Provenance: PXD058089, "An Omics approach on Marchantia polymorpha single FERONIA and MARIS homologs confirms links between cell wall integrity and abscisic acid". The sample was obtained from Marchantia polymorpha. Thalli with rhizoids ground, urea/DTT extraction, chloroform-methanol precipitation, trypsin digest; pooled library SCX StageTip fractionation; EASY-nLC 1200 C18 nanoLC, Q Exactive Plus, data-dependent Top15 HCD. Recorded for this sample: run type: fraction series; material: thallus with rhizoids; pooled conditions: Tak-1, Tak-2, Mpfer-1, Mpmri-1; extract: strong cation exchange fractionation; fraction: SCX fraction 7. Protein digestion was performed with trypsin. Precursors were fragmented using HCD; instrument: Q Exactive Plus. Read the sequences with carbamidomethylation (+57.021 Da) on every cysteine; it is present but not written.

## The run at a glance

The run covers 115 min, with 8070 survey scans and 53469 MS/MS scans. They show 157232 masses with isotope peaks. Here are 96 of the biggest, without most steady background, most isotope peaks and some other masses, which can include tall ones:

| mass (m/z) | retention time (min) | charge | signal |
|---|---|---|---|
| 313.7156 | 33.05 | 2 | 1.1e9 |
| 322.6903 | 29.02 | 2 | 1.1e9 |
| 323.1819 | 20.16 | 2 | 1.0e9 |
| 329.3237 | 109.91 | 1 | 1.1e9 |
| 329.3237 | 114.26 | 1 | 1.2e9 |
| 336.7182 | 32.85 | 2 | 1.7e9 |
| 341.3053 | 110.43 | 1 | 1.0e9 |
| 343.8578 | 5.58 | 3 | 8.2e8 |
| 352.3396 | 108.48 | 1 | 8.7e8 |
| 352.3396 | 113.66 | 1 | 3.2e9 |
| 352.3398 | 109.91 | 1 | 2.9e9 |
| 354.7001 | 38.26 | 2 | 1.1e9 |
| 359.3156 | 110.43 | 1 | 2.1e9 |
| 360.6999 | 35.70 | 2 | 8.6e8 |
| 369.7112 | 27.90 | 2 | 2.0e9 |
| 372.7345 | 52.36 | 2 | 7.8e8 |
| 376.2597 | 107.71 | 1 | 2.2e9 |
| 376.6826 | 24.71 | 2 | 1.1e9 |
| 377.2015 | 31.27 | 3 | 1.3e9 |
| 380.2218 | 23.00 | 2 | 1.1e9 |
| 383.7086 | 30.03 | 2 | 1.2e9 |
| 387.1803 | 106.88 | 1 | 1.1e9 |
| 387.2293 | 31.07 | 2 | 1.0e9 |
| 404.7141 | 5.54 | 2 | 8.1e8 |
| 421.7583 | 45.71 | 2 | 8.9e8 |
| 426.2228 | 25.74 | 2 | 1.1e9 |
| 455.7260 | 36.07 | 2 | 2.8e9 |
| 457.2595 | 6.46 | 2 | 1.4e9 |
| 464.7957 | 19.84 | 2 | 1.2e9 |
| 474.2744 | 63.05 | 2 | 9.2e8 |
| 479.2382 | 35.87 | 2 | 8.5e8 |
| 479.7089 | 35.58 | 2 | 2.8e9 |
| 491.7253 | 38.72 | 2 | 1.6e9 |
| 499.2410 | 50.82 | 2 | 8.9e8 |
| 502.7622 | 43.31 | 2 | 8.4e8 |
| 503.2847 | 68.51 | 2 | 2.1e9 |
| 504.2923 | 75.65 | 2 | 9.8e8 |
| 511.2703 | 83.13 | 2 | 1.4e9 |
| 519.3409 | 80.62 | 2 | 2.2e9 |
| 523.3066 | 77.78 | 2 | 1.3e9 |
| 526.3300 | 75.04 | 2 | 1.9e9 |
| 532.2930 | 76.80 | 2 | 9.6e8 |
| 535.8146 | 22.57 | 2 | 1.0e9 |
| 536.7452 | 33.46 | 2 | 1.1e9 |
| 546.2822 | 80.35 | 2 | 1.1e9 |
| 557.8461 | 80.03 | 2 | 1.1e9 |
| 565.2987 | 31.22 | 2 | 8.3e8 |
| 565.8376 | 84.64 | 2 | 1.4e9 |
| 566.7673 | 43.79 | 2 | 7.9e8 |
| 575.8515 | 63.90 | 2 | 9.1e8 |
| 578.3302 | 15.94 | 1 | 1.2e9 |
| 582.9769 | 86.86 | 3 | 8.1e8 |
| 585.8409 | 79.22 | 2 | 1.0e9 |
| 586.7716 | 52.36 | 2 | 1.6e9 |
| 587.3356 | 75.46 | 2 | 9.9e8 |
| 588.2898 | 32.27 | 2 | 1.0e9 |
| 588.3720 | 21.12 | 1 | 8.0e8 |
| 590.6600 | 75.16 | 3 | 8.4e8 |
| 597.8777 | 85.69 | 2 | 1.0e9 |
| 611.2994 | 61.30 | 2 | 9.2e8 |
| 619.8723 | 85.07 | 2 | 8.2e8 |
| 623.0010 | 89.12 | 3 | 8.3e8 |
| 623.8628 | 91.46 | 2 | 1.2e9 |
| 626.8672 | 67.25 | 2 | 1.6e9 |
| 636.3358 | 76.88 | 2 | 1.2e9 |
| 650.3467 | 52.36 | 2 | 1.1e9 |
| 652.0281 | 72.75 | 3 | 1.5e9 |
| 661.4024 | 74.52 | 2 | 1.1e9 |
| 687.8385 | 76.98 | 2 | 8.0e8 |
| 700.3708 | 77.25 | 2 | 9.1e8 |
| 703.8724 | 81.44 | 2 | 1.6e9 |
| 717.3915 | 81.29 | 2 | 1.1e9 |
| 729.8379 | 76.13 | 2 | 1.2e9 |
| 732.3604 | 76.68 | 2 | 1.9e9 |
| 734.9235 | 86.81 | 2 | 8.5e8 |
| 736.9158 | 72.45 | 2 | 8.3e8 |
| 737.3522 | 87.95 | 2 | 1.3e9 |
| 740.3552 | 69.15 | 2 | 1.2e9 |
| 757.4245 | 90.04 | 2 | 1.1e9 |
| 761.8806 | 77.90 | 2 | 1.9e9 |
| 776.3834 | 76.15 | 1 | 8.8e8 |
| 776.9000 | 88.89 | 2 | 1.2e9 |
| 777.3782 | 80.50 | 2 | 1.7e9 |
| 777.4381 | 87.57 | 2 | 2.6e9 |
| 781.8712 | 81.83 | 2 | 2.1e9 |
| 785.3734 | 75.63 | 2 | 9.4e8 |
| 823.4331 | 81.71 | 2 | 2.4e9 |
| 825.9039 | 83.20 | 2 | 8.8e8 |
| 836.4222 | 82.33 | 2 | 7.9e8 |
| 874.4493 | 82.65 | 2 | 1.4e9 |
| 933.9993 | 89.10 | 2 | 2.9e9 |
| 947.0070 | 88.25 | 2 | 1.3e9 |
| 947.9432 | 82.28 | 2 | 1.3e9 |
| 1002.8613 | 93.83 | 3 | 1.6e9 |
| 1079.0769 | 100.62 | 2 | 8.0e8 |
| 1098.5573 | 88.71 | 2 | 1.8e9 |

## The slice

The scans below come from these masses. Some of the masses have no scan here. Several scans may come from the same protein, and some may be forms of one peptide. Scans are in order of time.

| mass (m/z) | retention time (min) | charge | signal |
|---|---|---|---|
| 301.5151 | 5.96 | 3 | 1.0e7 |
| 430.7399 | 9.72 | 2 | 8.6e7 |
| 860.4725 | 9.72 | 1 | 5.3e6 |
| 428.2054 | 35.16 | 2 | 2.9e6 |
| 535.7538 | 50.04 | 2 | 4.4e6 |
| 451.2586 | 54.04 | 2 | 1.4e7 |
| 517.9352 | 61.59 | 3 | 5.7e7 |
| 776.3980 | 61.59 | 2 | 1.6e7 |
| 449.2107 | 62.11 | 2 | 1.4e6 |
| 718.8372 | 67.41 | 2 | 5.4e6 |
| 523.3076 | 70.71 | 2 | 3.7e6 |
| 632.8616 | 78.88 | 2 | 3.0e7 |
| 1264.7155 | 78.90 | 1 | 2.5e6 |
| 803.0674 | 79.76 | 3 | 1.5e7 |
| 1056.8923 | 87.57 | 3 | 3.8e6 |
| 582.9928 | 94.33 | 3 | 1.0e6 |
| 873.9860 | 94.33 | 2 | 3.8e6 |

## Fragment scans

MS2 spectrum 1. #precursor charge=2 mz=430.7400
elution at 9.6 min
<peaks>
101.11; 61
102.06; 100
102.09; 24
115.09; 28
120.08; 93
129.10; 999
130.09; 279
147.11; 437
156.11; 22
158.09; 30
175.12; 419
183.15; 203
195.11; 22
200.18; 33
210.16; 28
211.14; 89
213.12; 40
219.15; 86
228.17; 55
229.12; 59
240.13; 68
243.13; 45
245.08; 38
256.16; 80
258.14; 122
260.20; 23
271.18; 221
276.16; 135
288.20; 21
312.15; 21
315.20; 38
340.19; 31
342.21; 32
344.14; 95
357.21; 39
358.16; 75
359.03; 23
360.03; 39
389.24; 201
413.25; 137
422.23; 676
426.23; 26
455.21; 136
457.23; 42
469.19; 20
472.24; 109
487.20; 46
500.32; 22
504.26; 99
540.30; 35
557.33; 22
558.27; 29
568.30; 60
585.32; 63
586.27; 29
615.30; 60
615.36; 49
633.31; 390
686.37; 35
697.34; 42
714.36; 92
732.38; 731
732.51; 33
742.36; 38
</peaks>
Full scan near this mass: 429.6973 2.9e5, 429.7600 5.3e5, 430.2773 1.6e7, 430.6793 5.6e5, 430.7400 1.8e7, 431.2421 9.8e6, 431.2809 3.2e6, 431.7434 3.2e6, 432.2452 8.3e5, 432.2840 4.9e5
Ranking:
* KVEDLEK | 99%
Identified fragments:
<peaks>
101.11; 61 a1
102.06; 100 E immonium
102.09; 24 unknown
115.09; 28 unknown
120.08; 93 unknown
129.10; 999 y1-H2O
130.09; 279 y1-NH3
147.11; 437 y1
156.11; 22 unknown
158.09; 30 unknown
175.12; 419 unknown
183.15; 203 unknown
195.11; 22 unknown
200.18; 33 a2
210.16; 28 b2-H2O
211.14; 89 b2-NH3
213.12; 40 unknown
219.15; 86 unknown
228.17; 55 b2
229.12; 59 int. VE
240.13; 68 unknown
243.13; 45 int. LE
245.08; 38 int. ED
256.16; 80 unknown
258.14; 122 y2-H2O
260.20; 23 unknown
271.18; 221 unknown
276.16; 135 y2
288.20; 21 unknown
312.15; 21 unknown
315.20; 38 unknown
340.19; 31 b3-NH3
342.21; 32 unknown
344.14; 95 int. VED
357.21; 39 b3
358.16; 75 int. EDL
359.03; 23 unknown
360.03; 39 unknown
389.24; 201 y3
413.25; 137 unknown
422.23; 676 precursor-NH3^2
426.23; 26 unknown
455.21; 136 b4-NH3
457.23; 42 int. VEDL
469.19; 20 unknown
472.24; 109 b4
487.20; 46 int. EDLE
500.32; 22 unknown
504.26; 99 y4
540.30; 35 unknown
557.33; 22 a5
558.27; 29 unknown
568.30; 60 b5-NH3
585.32; 63 b5
586.27; 29 unknown
615.30; 60 y5-H2O
615.36; 49 unknown
633.31; 390 y5
686.37; 35 a6
697.34; 42 b6-NH3
714.36; 92 b6
732.38; 731 y6
732.51; 33 unknown
742.36; 38 unknown
</peaks>

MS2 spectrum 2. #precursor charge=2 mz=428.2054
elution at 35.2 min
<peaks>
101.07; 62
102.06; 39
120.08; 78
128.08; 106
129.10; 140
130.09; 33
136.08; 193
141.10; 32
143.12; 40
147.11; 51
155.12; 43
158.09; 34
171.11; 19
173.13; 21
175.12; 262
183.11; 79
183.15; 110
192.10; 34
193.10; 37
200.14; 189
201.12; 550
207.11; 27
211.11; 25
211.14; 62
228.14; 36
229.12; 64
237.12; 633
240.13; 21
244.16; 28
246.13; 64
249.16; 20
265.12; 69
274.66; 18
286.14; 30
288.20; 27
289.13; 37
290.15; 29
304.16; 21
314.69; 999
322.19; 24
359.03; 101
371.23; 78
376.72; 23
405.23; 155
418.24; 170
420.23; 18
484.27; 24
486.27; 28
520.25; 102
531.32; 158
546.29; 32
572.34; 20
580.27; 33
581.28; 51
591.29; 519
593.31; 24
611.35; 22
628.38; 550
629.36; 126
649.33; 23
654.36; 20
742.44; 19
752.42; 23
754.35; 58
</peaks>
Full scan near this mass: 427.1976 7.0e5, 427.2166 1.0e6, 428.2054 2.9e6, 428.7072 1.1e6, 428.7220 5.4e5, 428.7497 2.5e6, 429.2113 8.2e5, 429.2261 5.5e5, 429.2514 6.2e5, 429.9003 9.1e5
Ranking:
* TYADVMR | 99%
Identified fragments:
<peaks>
101.07; 62 unknown
102.06; 39 unknown
120.08; 78 unknown
128.08; 106 unknown
129.10; 140 unknown
130.09; 33 unknown
136.08; 193 Y immonium
141.10; 32 unknown
143.12; 40 unknown
147.11; 51 unknown
155.12; 43 unknown
158.09; 34 y1-NH3
171.11; 19 unknown
173.13; 21 unknown
175.12; 262 y1
183.11; 79 unknown
183.15; 110 unknown
192.10; 34 unknown
193.10; 37 unknown
200.14; 189 unknown
201.12; 550 unknown
207.11; 27 unknown
211.11; 25 unknown
211.14; 62 unknown
228.14; 36 unknown
229.12; 64 unknown
237.12; 633 a2
240.13; 21 unknown
244.16; 28 unknown
246.13; 64 unknown
249.16; 20 unknown
265.12; 69 b2
274.66; 18 unknown
286.14; 30 int. ADV
288.20; 27 unknown
289.13; 37 y2-NH3
290.15; 29 unknown
304.16; 21 unknown
314.69; 999 unknown
322.19; 24 unknown
359.03; 101 unknown
371.23; 78 unknown
376.72; 23 unknown
405.23; 155 y3
418.24; 170 unknown
420.23; 18 unknown
484.27; 24 unknown
486.27; 28 unknown
520.25; 102 y4
531.32; 158 unknown
546.29; 32 unknown
572.34; 20 unknown
580.27; 33 unknown
581.28; 51 unknown
591.29; 519 y5
593.31; 24 unknown
611.35; 22 unknown
628.38; 550 unknown
629.36; 126 unknown
649.33; 23 unknown
654.36; 20 unknown
742.44; 19 unknown
752.42; 23 unknown
754.35; 58 y6
</peaks>

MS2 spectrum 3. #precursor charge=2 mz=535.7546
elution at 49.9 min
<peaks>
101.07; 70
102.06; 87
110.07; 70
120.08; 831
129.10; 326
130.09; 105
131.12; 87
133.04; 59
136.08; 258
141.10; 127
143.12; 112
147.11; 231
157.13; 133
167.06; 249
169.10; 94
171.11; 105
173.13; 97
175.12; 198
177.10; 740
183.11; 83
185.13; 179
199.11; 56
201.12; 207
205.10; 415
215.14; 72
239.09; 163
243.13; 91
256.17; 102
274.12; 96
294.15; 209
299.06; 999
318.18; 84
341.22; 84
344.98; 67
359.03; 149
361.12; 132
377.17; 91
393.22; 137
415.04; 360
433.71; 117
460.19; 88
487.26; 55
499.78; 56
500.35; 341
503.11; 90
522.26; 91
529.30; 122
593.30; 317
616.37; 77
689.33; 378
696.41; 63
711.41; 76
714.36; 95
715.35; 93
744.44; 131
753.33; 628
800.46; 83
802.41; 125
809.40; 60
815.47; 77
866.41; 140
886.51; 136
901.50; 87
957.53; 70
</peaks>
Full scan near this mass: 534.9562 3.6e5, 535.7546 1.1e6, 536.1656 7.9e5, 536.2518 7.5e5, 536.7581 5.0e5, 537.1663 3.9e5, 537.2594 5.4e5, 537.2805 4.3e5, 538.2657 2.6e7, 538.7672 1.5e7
Ranking:
* GFICAEVM[+15.9949]K | 99%
Identified fragments:
<peaks>
101.07; 70 unknown
102.06; 87 E immonium
110.07; 70 unknown
120.08; 831 F immonium
129.10; 326 y1-H2O
130.09; 105 y1-NH3
131.12; 87 unknown
133.04; 59 C(cam) immonium
136.08; 258 unknown
141.10; 127 unknown
143.12; 112 unknown
147.11; 231 y1
157.13; 133 unknown
167.06; 249 unknown
169.10; 94 unknown
171.11; 105 unknown
173.13; 97 unknown
175.12; 198 unknown
177.10; 740 a2
183.11; 83 unknown
185.13; 179 unknown
199.11; 56 unknown
201.12; 207 unknown
205.10; 415 b2
215.14; 72 unknown
239.09; 163 unknown
243.13; 91 unknown
256.17; 102 unknown
274.12; 96 unknown
294.15; 209 y2
299.06; 999 unknown
318.18; 84 b3
341.22; 84 unknown
344.98; 67 unknown
359.03; 149 unknown
361.12; 132 int. CAE
377.17; 91 y6^2
393.22; 137 y3
415.04; 360 unknown
433.71; 117 y7^2
460.19; 88 int. CAEV
487.26; 55 unknown
499.78; 56 unknown
500.35; 341 unknown
503.11; 90 unknown
522.26; 91 y4
529.30; 122 unknown
593.30; 317 y5
616.37; 77 unknown
689.33; 378 y6-CH4SO
696.41; 63 unknown
711.41; 76 unknown
714.36; 95 unknown
715.35; 93 unknown
744.44; 131 unknown
753.33; 628 y6
800.46; 83 unknown
802.41; 125 y7-CH4SO
809.40; 60 unknown
815.47; 77 unknown
866.41; 140 y7
886.51; 136 unknown
901.50; 87 unknown
957.53; 70 unknown
</peaks>

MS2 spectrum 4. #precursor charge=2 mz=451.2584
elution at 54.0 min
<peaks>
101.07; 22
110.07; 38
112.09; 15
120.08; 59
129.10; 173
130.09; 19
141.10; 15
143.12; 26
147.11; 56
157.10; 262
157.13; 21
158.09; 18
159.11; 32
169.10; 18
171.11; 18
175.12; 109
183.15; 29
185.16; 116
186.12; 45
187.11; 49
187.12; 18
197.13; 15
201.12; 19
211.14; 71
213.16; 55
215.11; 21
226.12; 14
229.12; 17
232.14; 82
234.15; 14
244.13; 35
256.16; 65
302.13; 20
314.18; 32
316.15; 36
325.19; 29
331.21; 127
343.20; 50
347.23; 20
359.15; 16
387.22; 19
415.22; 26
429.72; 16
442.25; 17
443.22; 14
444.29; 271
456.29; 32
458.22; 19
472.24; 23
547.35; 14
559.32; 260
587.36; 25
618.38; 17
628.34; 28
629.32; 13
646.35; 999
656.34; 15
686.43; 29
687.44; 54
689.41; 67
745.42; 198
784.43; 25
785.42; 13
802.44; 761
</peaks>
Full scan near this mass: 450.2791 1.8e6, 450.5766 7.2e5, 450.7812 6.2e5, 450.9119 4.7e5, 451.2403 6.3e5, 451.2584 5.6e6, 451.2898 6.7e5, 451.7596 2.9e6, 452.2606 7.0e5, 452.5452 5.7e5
Ranking:
* VGVSDIVGR | 99%
Identified fragments:
<peaks>
101.07; 22 unknown
110.07; 38 unknown
112.09; 15 R-NH3 immonium
120.08; 59 unknown
129.10; 173 a2
130.09; 19 unknown
141.10; 15 unknown
143.12; 26 unknown
147.11; 56 unknown
157.10; 262 b2
157.13; 21 unknown
158.09; 18 y1-NH3
159.11; 32 int. VS-CO
169.10; 18 int. VS-H2O
171.11; 18 unknown
175.12; 109 y1
183.15; 29 unknown
185.16; 116 int. IV-CO
186.12; 45 unknown
187.11; 49 int. VS
187.12; 18 unknown
197.13; 15 unknown
201.12; 19 int. DI-CO
211.14; 71 unknown
213.16; 55 int. IV
215.11; 21 y2-NH3
226.12; 14 int. GVS-H2O
229.12; 17 int. DI
232.14; 82 y2
234.15; 14 unknown
244.13; 35 int. GVS
256.16; 65 b3
302.13; 20 int. VSD
314.18; 32 y3-NH3
316.15; 36 int. SDI
325.19; 29 b4-H2O
331.21; 127 y3
343.20; 50 b4
347.23; 20 unknown
359.15; 16 int. GVSD
387.22; 19 unknown
415.22; 26 int. VSDI
429.72; 16 unknown
442.25; 17 precursor-H2O^2
443.22; 14 unknown
444.29; 271 y4
456.29; 32 unknown
458.22; 19 b5
472.24; 23 unknown
547.35; 14 unknown
559.32; 260 y5
587.36; 25 unknown
618.38; 17 unknown
628.34; 28 y6-H2O
629.32; 13 y6-NH3
646.35; 999 y6
656.34; 15 unknown
686.43; 29 unknown
687.44; 54 unknown
689.41; 67 unknown
745.42; 198 y7
784.43; 25 y8-H2O
785.42; 13 y8-NH3
802.44; 761 y8
</peaks>

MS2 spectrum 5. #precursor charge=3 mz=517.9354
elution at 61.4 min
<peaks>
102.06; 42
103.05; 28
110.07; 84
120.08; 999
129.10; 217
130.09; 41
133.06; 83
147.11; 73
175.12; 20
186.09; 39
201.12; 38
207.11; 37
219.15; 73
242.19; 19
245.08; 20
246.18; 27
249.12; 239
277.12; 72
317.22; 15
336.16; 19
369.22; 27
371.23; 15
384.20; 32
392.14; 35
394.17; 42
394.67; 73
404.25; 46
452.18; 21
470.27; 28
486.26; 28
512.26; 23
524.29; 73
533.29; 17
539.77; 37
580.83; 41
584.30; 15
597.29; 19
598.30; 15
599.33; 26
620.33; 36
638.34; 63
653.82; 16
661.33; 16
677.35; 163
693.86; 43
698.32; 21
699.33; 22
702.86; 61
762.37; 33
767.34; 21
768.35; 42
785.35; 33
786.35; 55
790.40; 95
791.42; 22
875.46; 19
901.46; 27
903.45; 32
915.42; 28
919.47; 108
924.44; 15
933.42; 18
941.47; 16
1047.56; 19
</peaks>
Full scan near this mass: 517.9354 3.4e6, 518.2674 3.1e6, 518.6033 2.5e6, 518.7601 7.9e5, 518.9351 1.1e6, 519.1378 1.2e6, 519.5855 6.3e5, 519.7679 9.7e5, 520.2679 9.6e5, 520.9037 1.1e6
Ranking:
* FEDLKELGSESAVK | 99%
Identified fragments:
<peaks>
102.06; 42 E immonium
103.05; 28 unknown
110.07; 84 unknown
120.08; 999 F immonium
129.10; 217 y1-H2O
130.09; 41 y1-NH3
133.06; 83 unknown
147.11; 73 y1
175.12; 20 unknown
186.09; 39 unknown
201.12; 38 unknown
207.11; 37 unknown
219.15; 73 unknown
242.19; 19 int. LK
245.08; 20 int. ED
246.18; 27 y2
249.12; 239 a2
277.12; 72 b2
317.22; 15 y3
336.16; 19 unknown
369.22; 27 unknown
371.23; 15 int. LKE
384.20; 32 unknown
392.14; 35 b3
394.17; 42 unknown
394.67; 73 unknown
404.25; 46 y4
452.18; 21 unknown
470.27; 28 unknown
486.26; 28 unknown
512.26; 23 precursor-NH3^3
524.29; 73 y10^2
533.29; 17 y5
539.77; 37 unknown
580.83; 41 y11^2
584.30; 15 unknown
597.29; 19 unknown
598.30; 15 unknown
599.33; 26 unknown
620.33; 36 y6
638.34; 63 y12^2
653.82; 16 unknown
661.33; 16 unknown
677.35; 163 y7
693.86; 43 y13-H2O^2
698.32; 21 unknown
699.33; 22 unknown
702.86; 61 y13^2
762.37; 33 b6
767.34; 21 unknown
768.35; 42 unknown
785.35; 33 unknown
786.35; 55 unknown
790.40; 95 unknown
791.42; 22 unknown
875.46; 19 unknown
901.46; 27 y9-H2O
903.45; 32 unknown
915.42; 28 unknown
919.47; 108 y9
924.44; 15 unknown
933.42; 18 unknown
941.47; 16 unknown
1047.56; 19 y10
</peaks>

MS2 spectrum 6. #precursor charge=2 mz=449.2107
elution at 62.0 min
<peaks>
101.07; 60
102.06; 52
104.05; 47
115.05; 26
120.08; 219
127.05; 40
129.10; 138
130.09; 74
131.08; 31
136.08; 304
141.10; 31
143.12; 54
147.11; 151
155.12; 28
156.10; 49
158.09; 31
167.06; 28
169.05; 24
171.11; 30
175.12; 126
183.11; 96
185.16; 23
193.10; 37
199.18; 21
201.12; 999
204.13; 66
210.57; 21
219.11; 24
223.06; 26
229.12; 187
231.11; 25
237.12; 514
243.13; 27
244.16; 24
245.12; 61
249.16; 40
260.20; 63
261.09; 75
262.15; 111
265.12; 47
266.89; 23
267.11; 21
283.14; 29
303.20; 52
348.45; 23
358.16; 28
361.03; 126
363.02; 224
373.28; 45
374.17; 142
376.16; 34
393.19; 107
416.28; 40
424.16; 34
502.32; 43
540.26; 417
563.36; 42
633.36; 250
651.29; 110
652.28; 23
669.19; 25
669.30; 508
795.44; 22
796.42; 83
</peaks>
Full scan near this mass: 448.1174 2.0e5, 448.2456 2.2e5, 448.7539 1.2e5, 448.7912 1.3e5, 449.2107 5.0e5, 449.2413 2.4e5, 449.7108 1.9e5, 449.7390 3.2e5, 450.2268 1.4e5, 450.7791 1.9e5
Ranking:
* DLEFMSR | 99%
Identified fragments:
<peaks>
101.07; 60 unknown
102.06; 52 E immonium
104.05; 47 M immonium
115.05; 26 unknown
120.08; 219 F immonium
127.05; 40 unknown
129.10; 138 unknown
130.09; 74 unknown
131.08; 31 unknown
136.08; 304 unknown
141.10; 31 unknown
143.12; 54 unknown
147.11; 151 unknown
155.12; 28 unknown
156.10; 49 unknown
158.09; 31 y1-NH3
167.06; 28 unknown
169.05; 24 unknown
171.11; 30 unknown
175.12; 126 y1
183.11; 96 unknown
185.16; 23 unknown
193.10; 37 unknown
199.18; 21 unknown
201.12; 999 a2
204.13; 66 unknown
210.57; 21 unknown
219.11; 24 unknown
223.06; 26 unknown
229.12; 187 b2
231.11; 25 unknown
237.12; 514 unknown
243.13; 27 int. LE
244.16; 24 unknown
245.12; 61 y2-NH3
249.16; 40 unknown
260.20; 63 unknown
261.09; 75 unknown
262.15; 111 y2
265.12; 47 unknown
266.89; 23 unknown
267.11; 21 unknown
283.14; 29 unknown
303.20; 52 unknown
348.45; 23 unknown
358.16; 28 b3
361.03; 126 unknown
363.02; 224 unknown
373.28; 45 unknown
374.17; 142 unknown
376.16; 34 y3-NH3
393.19; 107 y3
416.28; 40 unknown
424.16; 34 unknown
502.32; 43 unknown
540.26; 417 y4
563.36; 42 unknown
633.36; 250 unknown
651.29; 110 y5-H2O
652.28; 23 unknown
669.19; 25 unknown
669.30; 508 y5
795.44; 22 unknown
796.42; 83 unknown
</peaks>

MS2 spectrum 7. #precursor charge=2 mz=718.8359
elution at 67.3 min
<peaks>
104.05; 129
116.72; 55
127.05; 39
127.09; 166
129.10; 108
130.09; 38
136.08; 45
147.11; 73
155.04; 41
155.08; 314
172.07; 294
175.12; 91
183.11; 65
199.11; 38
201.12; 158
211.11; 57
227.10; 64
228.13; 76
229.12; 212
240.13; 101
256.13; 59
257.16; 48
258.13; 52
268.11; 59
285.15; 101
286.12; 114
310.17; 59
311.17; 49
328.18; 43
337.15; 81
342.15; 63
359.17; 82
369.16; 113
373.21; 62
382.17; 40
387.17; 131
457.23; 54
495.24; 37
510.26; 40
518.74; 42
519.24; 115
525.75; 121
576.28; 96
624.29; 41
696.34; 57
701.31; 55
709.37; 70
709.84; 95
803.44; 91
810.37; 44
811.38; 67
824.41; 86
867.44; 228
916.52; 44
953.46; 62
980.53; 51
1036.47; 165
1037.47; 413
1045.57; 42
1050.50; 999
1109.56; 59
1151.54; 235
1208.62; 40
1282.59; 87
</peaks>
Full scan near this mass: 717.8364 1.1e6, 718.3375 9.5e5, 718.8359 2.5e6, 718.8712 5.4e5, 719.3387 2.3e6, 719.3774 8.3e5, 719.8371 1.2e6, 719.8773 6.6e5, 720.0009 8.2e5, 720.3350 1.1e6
Ranking:
* GPMTPEQYNMLR | 99%
Identified fragments:
<peaks>
104.05; 129 M immonium
116.72; 55 unknown
127.05; 39 unknown
127.09; 166 a2
129.10; 108 unknown
130.09; 38 unknown
136.08; 45 Y immonium
147.11; 73 unknown
155.04; 41 unknown
155.08; 314 b2
172.07; 294 unknown
175.12; 91 y1
183.11; 65 unknown
199.11; 38 int. TP
201.12; 158 unknown
211.11; 57 unknown
227.10; 64 int. PE
228.13; 76 unknown
229.12; 212 unknown
240.13; 101 unknown
256.13; 59 unknown
257.16; 48 unknown
258.13; 52 a3
268.11; 59 b3-H2O
285.15; 101 unknown
286.12; 114 b3
310.17; 59 unknown
311.17; 49 unknown
328.18; 43 unknown
337.15; 81 unknown
342.15; 63 unknown
359.17; 82 a4
369.16; 113 b4-H2O
373.21; 62 unknown
382.17; 40 unknown
387.17; 131 b4
457.23; 54 unknown
495.24; 37 unknown
510.26; 40 unknown
518.74; 42 unknown
519.24; 115 unknown
525.75; 121 y8^2
576.28; 96 y9^2
624.29; 41 unknown
696.34; 57 y5
701.31; 55 unknown
709.37; 70 unknown
709.84; 95 precursor-H2O^2
803.44; 91 unknown
810.37; 44 unknown
811.38; 67 unknown
824.41; 86 y6
867.44; 228 unknown
916.52; 44 unknown
953.46; 62 y7
980.53; 51 unknown
1036.47; 165 unknown
1037.47; 413 unknown
1045.57; 42 unknown
1050.50; 999 y8
1109.56; 59 unknown
1151.54; 235 y9
1208.62; 40 unknown
1282.59; 87 y10
</peaks>

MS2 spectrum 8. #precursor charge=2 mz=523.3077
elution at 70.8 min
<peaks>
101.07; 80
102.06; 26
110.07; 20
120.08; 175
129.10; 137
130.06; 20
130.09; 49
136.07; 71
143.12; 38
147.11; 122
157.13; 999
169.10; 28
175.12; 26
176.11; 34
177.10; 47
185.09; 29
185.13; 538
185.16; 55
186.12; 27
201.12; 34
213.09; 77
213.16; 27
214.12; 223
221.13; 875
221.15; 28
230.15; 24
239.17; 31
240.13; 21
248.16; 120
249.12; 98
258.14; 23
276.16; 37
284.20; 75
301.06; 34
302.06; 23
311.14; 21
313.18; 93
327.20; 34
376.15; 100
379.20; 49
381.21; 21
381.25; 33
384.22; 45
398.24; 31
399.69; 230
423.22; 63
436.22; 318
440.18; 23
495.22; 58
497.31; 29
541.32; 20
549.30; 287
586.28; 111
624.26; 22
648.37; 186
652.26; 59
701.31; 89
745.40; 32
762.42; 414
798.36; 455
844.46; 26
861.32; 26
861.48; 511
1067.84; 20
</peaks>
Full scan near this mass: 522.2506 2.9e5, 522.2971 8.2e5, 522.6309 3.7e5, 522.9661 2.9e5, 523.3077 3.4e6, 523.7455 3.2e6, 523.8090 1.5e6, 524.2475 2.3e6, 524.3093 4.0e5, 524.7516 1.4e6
Ranking:
* AIVNVIGMTK | 99%
Identified fragments:
<peaks>
101.07; 80 unknown
102.06; 26 unknown
110.07; 20 unknown
120.08; 175 unknown
129.10; 137 y1-H2O
130.06; 20 unknown
130.09; 49 y1-NH3
136.07; 71 unknown
143.12; 38 unknown
147.11; 122 y1
157.13; 999 a2
169.10; 28 unknown
175.12; 26 unknown
176.11; 34 unknown
177.10; 47 unknown
185.09; 29 unknown
185.13; 538 b2
185.16; 55 int. IV-CO
186.12; 27 int. VN-CO
201.12; 34 unknown
213.09; 77 unknown
213.16; 27 int. IV
214.12; 223 int. VN
221.13; 875 unknown
221.15; 28 unknown
230.15; 24 y2-H2O
239.17; 31 unknown
240.13; 21 unknown
248.16; 120 y2
249.12; 98 unknown
258.14; 23 unknown
276.16; 37 unknown
284.20; 75 b3
301.06; 34 unknown
302.06; 23 unknown
311.14; 21 unknown
313.18; 93 int. VNV
327.20; 34 int. IVN
376.15; 100 unknown
379.20; 49 y3
381.21; 21 b4-NH3
381.25; 33 unknown
384.22; 45 int. NVIG
398.24; 31 b4
399.69; 230 unknown
423.22; 63 unknown
436.22; 318 y4
440.18; 23 unknown
495.22; 58 unknown
497.31; 29 b5
541.32; 20 unknown
549.30; 287 y5
586.28; 111 unknown
624.26; 22 unknown
648.37; 186 y6
652.26; 59 unknown
701.31; 89 unknown
745.40; 32 unknown
762.42; 414 y7
798.36; 455 unknown
844.46; 26 y8-NH3
861.32; 26 unknown
861.48; 511 y8
1067.84; 20 unknown
</peaks>

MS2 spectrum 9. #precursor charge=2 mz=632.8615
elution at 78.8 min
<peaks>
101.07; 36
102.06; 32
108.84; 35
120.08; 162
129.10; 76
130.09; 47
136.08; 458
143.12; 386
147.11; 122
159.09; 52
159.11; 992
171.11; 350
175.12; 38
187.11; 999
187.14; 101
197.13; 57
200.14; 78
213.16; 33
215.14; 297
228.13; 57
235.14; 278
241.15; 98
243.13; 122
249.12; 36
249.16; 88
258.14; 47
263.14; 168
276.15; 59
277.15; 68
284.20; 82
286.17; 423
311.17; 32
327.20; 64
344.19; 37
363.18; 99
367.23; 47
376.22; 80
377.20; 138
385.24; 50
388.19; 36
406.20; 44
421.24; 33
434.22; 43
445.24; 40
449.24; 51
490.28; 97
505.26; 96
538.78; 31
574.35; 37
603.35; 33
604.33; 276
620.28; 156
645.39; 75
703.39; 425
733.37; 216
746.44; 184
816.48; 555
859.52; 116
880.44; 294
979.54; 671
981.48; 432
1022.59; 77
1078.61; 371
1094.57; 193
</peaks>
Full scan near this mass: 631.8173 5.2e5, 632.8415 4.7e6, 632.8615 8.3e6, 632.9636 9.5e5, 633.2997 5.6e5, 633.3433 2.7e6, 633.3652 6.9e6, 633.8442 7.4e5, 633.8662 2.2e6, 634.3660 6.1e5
Ranking:
* SVVYLVNLTEK | 99%
Identified fragments:
<peaks>
101.07; 36 unknown
102.06; 32 E immonium
108.84; 35 unknown
120.08; 162 unknown
129.10; 76 y1-H2O
130.09; 47 y1-NH3
136.08; 458 Y immonium
143.12; 386 unknown
147.11; 122 y1
159.09; 52 unknown
159.11; 992 a2
171.11; 350 unknown
175.12; 38 unknown
187.11; 999 b2
187.14; 101 int. LT-CO
197.13; 57 int. LT-H2O
200.14; 78 int. NL-CO
213.16; 33 int. LV
215.14; 297 int. LT
228.13; 57 int. NL
235.14; 278 int. VY-CO
241.15; 98 unknown
243.13; 122 unknown
249.12; 36 unknown
249.16; 88 int. YL-CO
258.14; 47 y2-H2O
263.14; 168 int. VY
276.15; 59 y2
277.15; 68 int. YL
284.20; 82 unknown
286.17; 423 b3
311.17; 32 unknown
327.20; 64 int. LVN
344.19; 37 unknown
363.18; 99 unknown
367.23; 47 unknown
376.22; 80 int. VYL
377.20; 138 y3
385.24; 50 unknown
388.19; 36 unknown
406.20; 44 unknown
421.24; 33 a4
434.22; 43 unknown
445.24; 40 unknown
449.24; 51 b4
490.28; 97 y4
505.26; 96 unknown
538.78; 31 unknown
574.35; 37 unknown
603.35; 33 unknown
604.33; 276 y5
620.28; 156 unknown
645.39; 75 unknown
703.39; 425 y6
733.37; 216 unknown
746.44; 184 unknown
816.48; 555 y7
859.52; 116 unknown
880.44; 294 unknown
979.54; 671 y8
981.48; 432 unknown
1022.59; 77 unknown
1078.61; 371 y9
1094.57; 193 unknown
</peaks>

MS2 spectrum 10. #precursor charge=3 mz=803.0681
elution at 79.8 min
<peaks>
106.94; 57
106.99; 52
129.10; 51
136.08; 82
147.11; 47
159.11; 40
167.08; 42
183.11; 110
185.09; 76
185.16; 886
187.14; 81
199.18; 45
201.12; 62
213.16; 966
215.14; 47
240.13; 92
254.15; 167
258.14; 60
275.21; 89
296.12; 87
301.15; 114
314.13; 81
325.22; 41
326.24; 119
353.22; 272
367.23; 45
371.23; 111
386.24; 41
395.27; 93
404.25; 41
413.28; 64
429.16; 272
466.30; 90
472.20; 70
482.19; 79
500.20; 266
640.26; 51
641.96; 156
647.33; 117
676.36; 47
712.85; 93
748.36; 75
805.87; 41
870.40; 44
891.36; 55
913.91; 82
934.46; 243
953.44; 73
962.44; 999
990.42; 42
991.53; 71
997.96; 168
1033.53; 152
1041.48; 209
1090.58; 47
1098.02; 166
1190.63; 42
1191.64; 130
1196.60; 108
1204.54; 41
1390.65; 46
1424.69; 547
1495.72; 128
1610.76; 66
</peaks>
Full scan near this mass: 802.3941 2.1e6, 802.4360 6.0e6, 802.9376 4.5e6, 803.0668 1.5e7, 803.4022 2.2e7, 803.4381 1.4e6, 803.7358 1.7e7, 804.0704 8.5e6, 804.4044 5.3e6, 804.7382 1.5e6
Ranking:
* VVEHASVCLTRIAESFASSSEK | 25%
* TIMNDSSIQFTWHELFPNVK | 20%
Another sequence also explains some of the peaks.
Identified fragments (best match):
<peaks>
106.94; 57 unknown
106.99; 52 unknown
129.10; 51 y1-H2O
136.08; 82 unknown
147.11; 47 y1
159.11; 40 unknown
167.08; 42 unknown
183.11; 110 unknown
185.09; 76 unknown
185.16; 886 unknown
187.14; 81 unknown
199.18; 45 unknown
201.12; 62 unknown
213.16; 966 unknown
215.14; 47 unknown
240.13; 92 unknown
254.15; 167 unknown
258.14; 60 y2-H2O
275.21; 89 unknown
296.12; 87 unknown
301.15; 114 unknown
314.13; 81 unknown
325.22; 41 unknown
326.24; 119 unknown
353.22; 272 unknown
367.23; 45 unknown
371.23; 111 unknown
386.24; 41 unknown
395.27; 93 unknown
404.25; 41 unknown
413.28; 64 unknown
429.16; 272 unknown
466.30; 90 unknown
472.20; 70 unknown
482.19; 79 unknown
500.20; 266 unknown
640.26; 51 unknown
641.96; 156 unknown
647.33; 117 y12-H2O^2
676.36; 47 unknown
712.85; 93 unknown
748.36; 75 unknown
805.87; 41 unknown
870.40; 44 unknown
891.36; 55 unknown
913.91; 82 unknown
934.46; 243 unknown
953.44; 73 y9-H2O
962.44; 999 unknown
990.42; 42 unknown
991.53; 71 unknown
997.96; 168 unknown
1033.53; 152 unknown
1041.48; 209 unknown
1090.58; 47 unknown
1098.02; 166 unknown
1190.63; 42 unknown
1191.64; 130 unknown
1196.60; 108 unknown
1204.54; 41 unknown
1390.65; 46 unknown
1424.69; 547 unknown
1495.72; 128 unknown
1610.76; 66 unknown
</peaks>

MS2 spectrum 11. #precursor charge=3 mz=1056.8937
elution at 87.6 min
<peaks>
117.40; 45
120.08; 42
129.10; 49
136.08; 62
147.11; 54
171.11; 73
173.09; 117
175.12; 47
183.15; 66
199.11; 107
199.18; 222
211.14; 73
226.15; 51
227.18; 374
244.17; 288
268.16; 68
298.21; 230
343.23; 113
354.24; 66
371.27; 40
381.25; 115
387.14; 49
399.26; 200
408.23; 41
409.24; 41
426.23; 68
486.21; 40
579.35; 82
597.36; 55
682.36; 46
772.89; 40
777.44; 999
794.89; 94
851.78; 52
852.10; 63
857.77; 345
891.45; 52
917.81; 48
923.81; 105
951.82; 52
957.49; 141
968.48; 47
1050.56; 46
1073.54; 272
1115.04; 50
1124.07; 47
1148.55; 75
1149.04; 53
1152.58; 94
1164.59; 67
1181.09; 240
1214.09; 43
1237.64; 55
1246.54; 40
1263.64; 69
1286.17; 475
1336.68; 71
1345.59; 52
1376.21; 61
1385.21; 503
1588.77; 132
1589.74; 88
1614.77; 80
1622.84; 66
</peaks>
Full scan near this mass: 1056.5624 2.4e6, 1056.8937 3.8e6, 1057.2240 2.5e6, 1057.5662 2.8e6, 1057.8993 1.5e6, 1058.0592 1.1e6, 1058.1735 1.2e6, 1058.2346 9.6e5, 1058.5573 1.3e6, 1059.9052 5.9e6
Ranking:
* LLATPTPLGGTPLYAIPEEDRTQQFDVPK selected as M+1 | 99%
Identified fragments:
<peaks>
117.40; 45 unknown
120.08; 42 F immonium
129.10; 49 y1-H2O
136.08; 62 Y immonium
147.11; 54 y1
171.11; 73 int. LG
173.09; 117 int. AT
175.12; 47 unknown
183.15; 66 int. PL-CO
199.11; 107 int. TP
199.18; 222 a2
211.14; 73 int. PL
226.15; 51 y2-H2O
227.18; 374 b2
244.17; 288 y2
268.16; 68 int. PLG
298.21; 230 b3
343.23; 113 y3
354.24; 66 unknown
371.27; 40 a4
381.25; 115 b4-H2O
387.14; 49 unknown
399.26; 200 b4
408.23; 41 unknown
409.24; 41 int. PTPL
426.23; 68 int. PLGGT
486.21; 40 unknown
579.35; 82 b6-H2O
597.36; 55 b6
682.36; 46 unknown
772.89; 40 unknown
777.44; 999 unknown
794.89; 94 y13^2
851.78; 52 unknown
852.10; 63 unknown
857.77; 345 unknown
891.45; 52 unknown
917.81; 48 unknown
923.81; 105 unknown
951.82; 52 unknown
957.49; 141 y26^3
968.48; 47 y16^2
1050.56; 46 precursor-H2O^3
1073.54; 272 y18^2
1115.04; 50 unknown
1124.07; 47 y19^2
1148.55; 75 unknown
1149.04; 53 unknown
1152.58; 94 y20^2
1164.59; 67 unknown
1181.09; 240 y21^2
1214.09; 43 unknown
1237.64; 55 y22^2
1246.54; 40 unknown
1263.64; 69 unknown
1286.17; 475 y23^2
1336.68; 71 y24^2
1345.59; 52 unknown
1376.21; 61 y25-H2O^2
1385.21; 503 y25^2
1588.77; 132 y13
1589.74; 88 unknown
1614.77; 80 unknown
1622.84; 66 unknown
</peaks>

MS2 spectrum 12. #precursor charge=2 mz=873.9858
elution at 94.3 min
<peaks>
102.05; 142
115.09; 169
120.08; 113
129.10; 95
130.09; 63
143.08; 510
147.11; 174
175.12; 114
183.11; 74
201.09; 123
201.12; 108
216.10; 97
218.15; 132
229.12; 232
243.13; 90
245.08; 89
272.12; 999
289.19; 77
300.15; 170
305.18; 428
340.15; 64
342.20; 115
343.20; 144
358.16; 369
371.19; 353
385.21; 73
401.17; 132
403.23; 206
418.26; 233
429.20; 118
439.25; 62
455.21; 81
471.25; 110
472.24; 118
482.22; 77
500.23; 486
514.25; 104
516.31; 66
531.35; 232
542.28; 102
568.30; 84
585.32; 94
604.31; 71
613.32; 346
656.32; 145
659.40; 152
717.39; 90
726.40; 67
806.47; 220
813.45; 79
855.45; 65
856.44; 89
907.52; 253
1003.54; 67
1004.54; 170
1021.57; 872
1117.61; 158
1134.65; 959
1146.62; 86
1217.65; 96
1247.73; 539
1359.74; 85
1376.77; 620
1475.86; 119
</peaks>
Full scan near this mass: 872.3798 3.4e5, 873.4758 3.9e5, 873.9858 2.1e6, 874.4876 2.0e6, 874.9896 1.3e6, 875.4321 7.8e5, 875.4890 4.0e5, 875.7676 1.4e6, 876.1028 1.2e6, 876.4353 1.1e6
Ranking:
* AAEVEILNTFQLLSAK | 99%
Identified fragments:
<peaks>
102.05; 142 E immonium
115.09; 169 a2
120.08; 113 F immonium
129.10; 95 y1-H2O
130.09; 63 y1-NH3
143.08; 510 b2
147.11; 174 y1
175.12; 114 unknown
183.11; 74 unknown
201.09; 123 int. AE
201.12; 108 y2-NH3
216.10; 97 int. NT
218.15; 132 y2
229.12; 232 int. EV
243.13; 90 int. EI
245.08; 89 unknown
272.12; 999 b3
289.19; 77 unknown
300.15; 170 int. AEV
305.18; 428 y3
340.15; 64 int. EVE-H2O
342.20; 115 int. VEI
343.20; 144 a4
358.16; 369 int. EVE
371.19; 353 b4
385.21; 73 unknown
401.17; 132 unknown
403.23; 206 unknown
418.26; 233 y4
429.20; 118 int. AEVE
439.25; 62 unknown
455.21; 81 unknown
471.25; 110 int. EVEI
472.24; 118 a5
482.22; 77 b5-H2O
500.23; 486 b5
514.25; 104 unknown
516.31; 66 unknown
531.35; 232 y5
542.28; 102 unknown
568.30; 84 unknown
585.32; 94 a6
604.31; 71 unknown
613.32; 346 b6
656.32; 145 unknown
659.40; 152 y6
717.39; 90 unknown
726.40; 67 b7
806.47; 220 y7
813.45; 79 unknown
855.45; 65 unknown
856.44; 89 unknown
907.52; 253 y8
1003.54; 67 unknown
1004.54; 170 y9-NH3
1021.57; 872 y9
1117.61; 158 y10-NH3
1134.65; 959 y10
1146.62; 86 unknown
1217.65; 96 unknown
1247.73; 539 y11
1359.74; 85 y12-NH3
1376.77; 620 y12
1475.86; 119 unknown
</peaks>

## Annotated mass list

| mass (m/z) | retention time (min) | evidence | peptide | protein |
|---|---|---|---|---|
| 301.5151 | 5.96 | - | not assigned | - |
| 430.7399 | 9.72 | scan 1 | KVEDLEK | Obg-like ATPase 1 (A0A176VJC2) |
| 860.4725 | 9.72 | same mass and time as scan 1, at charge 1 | KVEDLEK | Obg-like ATPase 1 (A0A176VJC2) |
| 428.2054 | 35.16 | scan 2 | TYADVMR | Obg-like ATPase 1 (A0A176VJC2) |
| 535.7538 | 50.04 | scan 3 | GFICAEVM[+15.9949]K | Obg-like ATPase 1 (A0A176VJC2) |
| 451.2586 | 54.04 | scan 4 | VGVSDIVGR | Obg-like ATPase 1 (A0A176VJC2) |
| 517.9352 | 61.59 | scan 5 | FEDLKELGSESAVK | Obg-like ATPase 1 (A0A176VJC2) |
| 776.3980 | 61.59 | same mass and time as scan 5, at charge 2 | FEDLKELGSESAVK | Obg-like ATPase 1 (A0A176VJC2) |
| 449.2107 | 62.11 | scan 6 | DLEFMSR | Obg-like ATPase 1 (A0A176VJC2) |
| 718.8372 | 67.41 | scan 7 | GPMTPEQYNMLR | Obg-like ATPase 1 (A0A176VJC2) |
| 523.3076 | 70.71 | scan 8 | AIVNVIGMTK | Obg-like ATPase 1 (A0A176VJC2) |
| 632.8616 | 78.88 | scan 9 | SVVYLVNLTEK | Obg-like ATPase 1 (A0A176VJC2) |
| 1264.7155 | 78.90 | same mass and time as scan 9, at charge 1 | SVVYLVNLTEK | Obg-like ATPase 1 (A0A176VJC2) |
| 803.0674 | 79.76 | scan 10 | VVEHASVCLTRIAESFASSSEK (only a guess) | - |
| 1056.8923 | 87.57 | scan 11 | LLATPTPLGGTPLYAIPEEDRTQQFDVPK selected as M+1 | Obg-like ATPase 1 (A0A176VJC2) |
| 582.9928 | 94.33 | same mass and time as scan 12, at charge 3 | AAEVEILNTFQLLSAK | Obg-like ATPase 1 (A0A176VJC2) |
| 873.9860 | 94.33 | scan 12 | AAEVEILNTFQLLSAK | Obg-like ATPase 1 (A0A176VJC2) |

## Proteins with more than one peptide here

- Scans 1, 2, 3, 4, 5, 6, 7, 8, 9, 11 and 12: 11 peptides of Obg-like ATPase 1 (AXG93_4905s1210, A0A176VJC2). These scans cover residues 137-143, 352-363, 408-436, 822-830, 978-987, 1558-1571, 1608-1634 and 1740-1762 of its 1794 residues.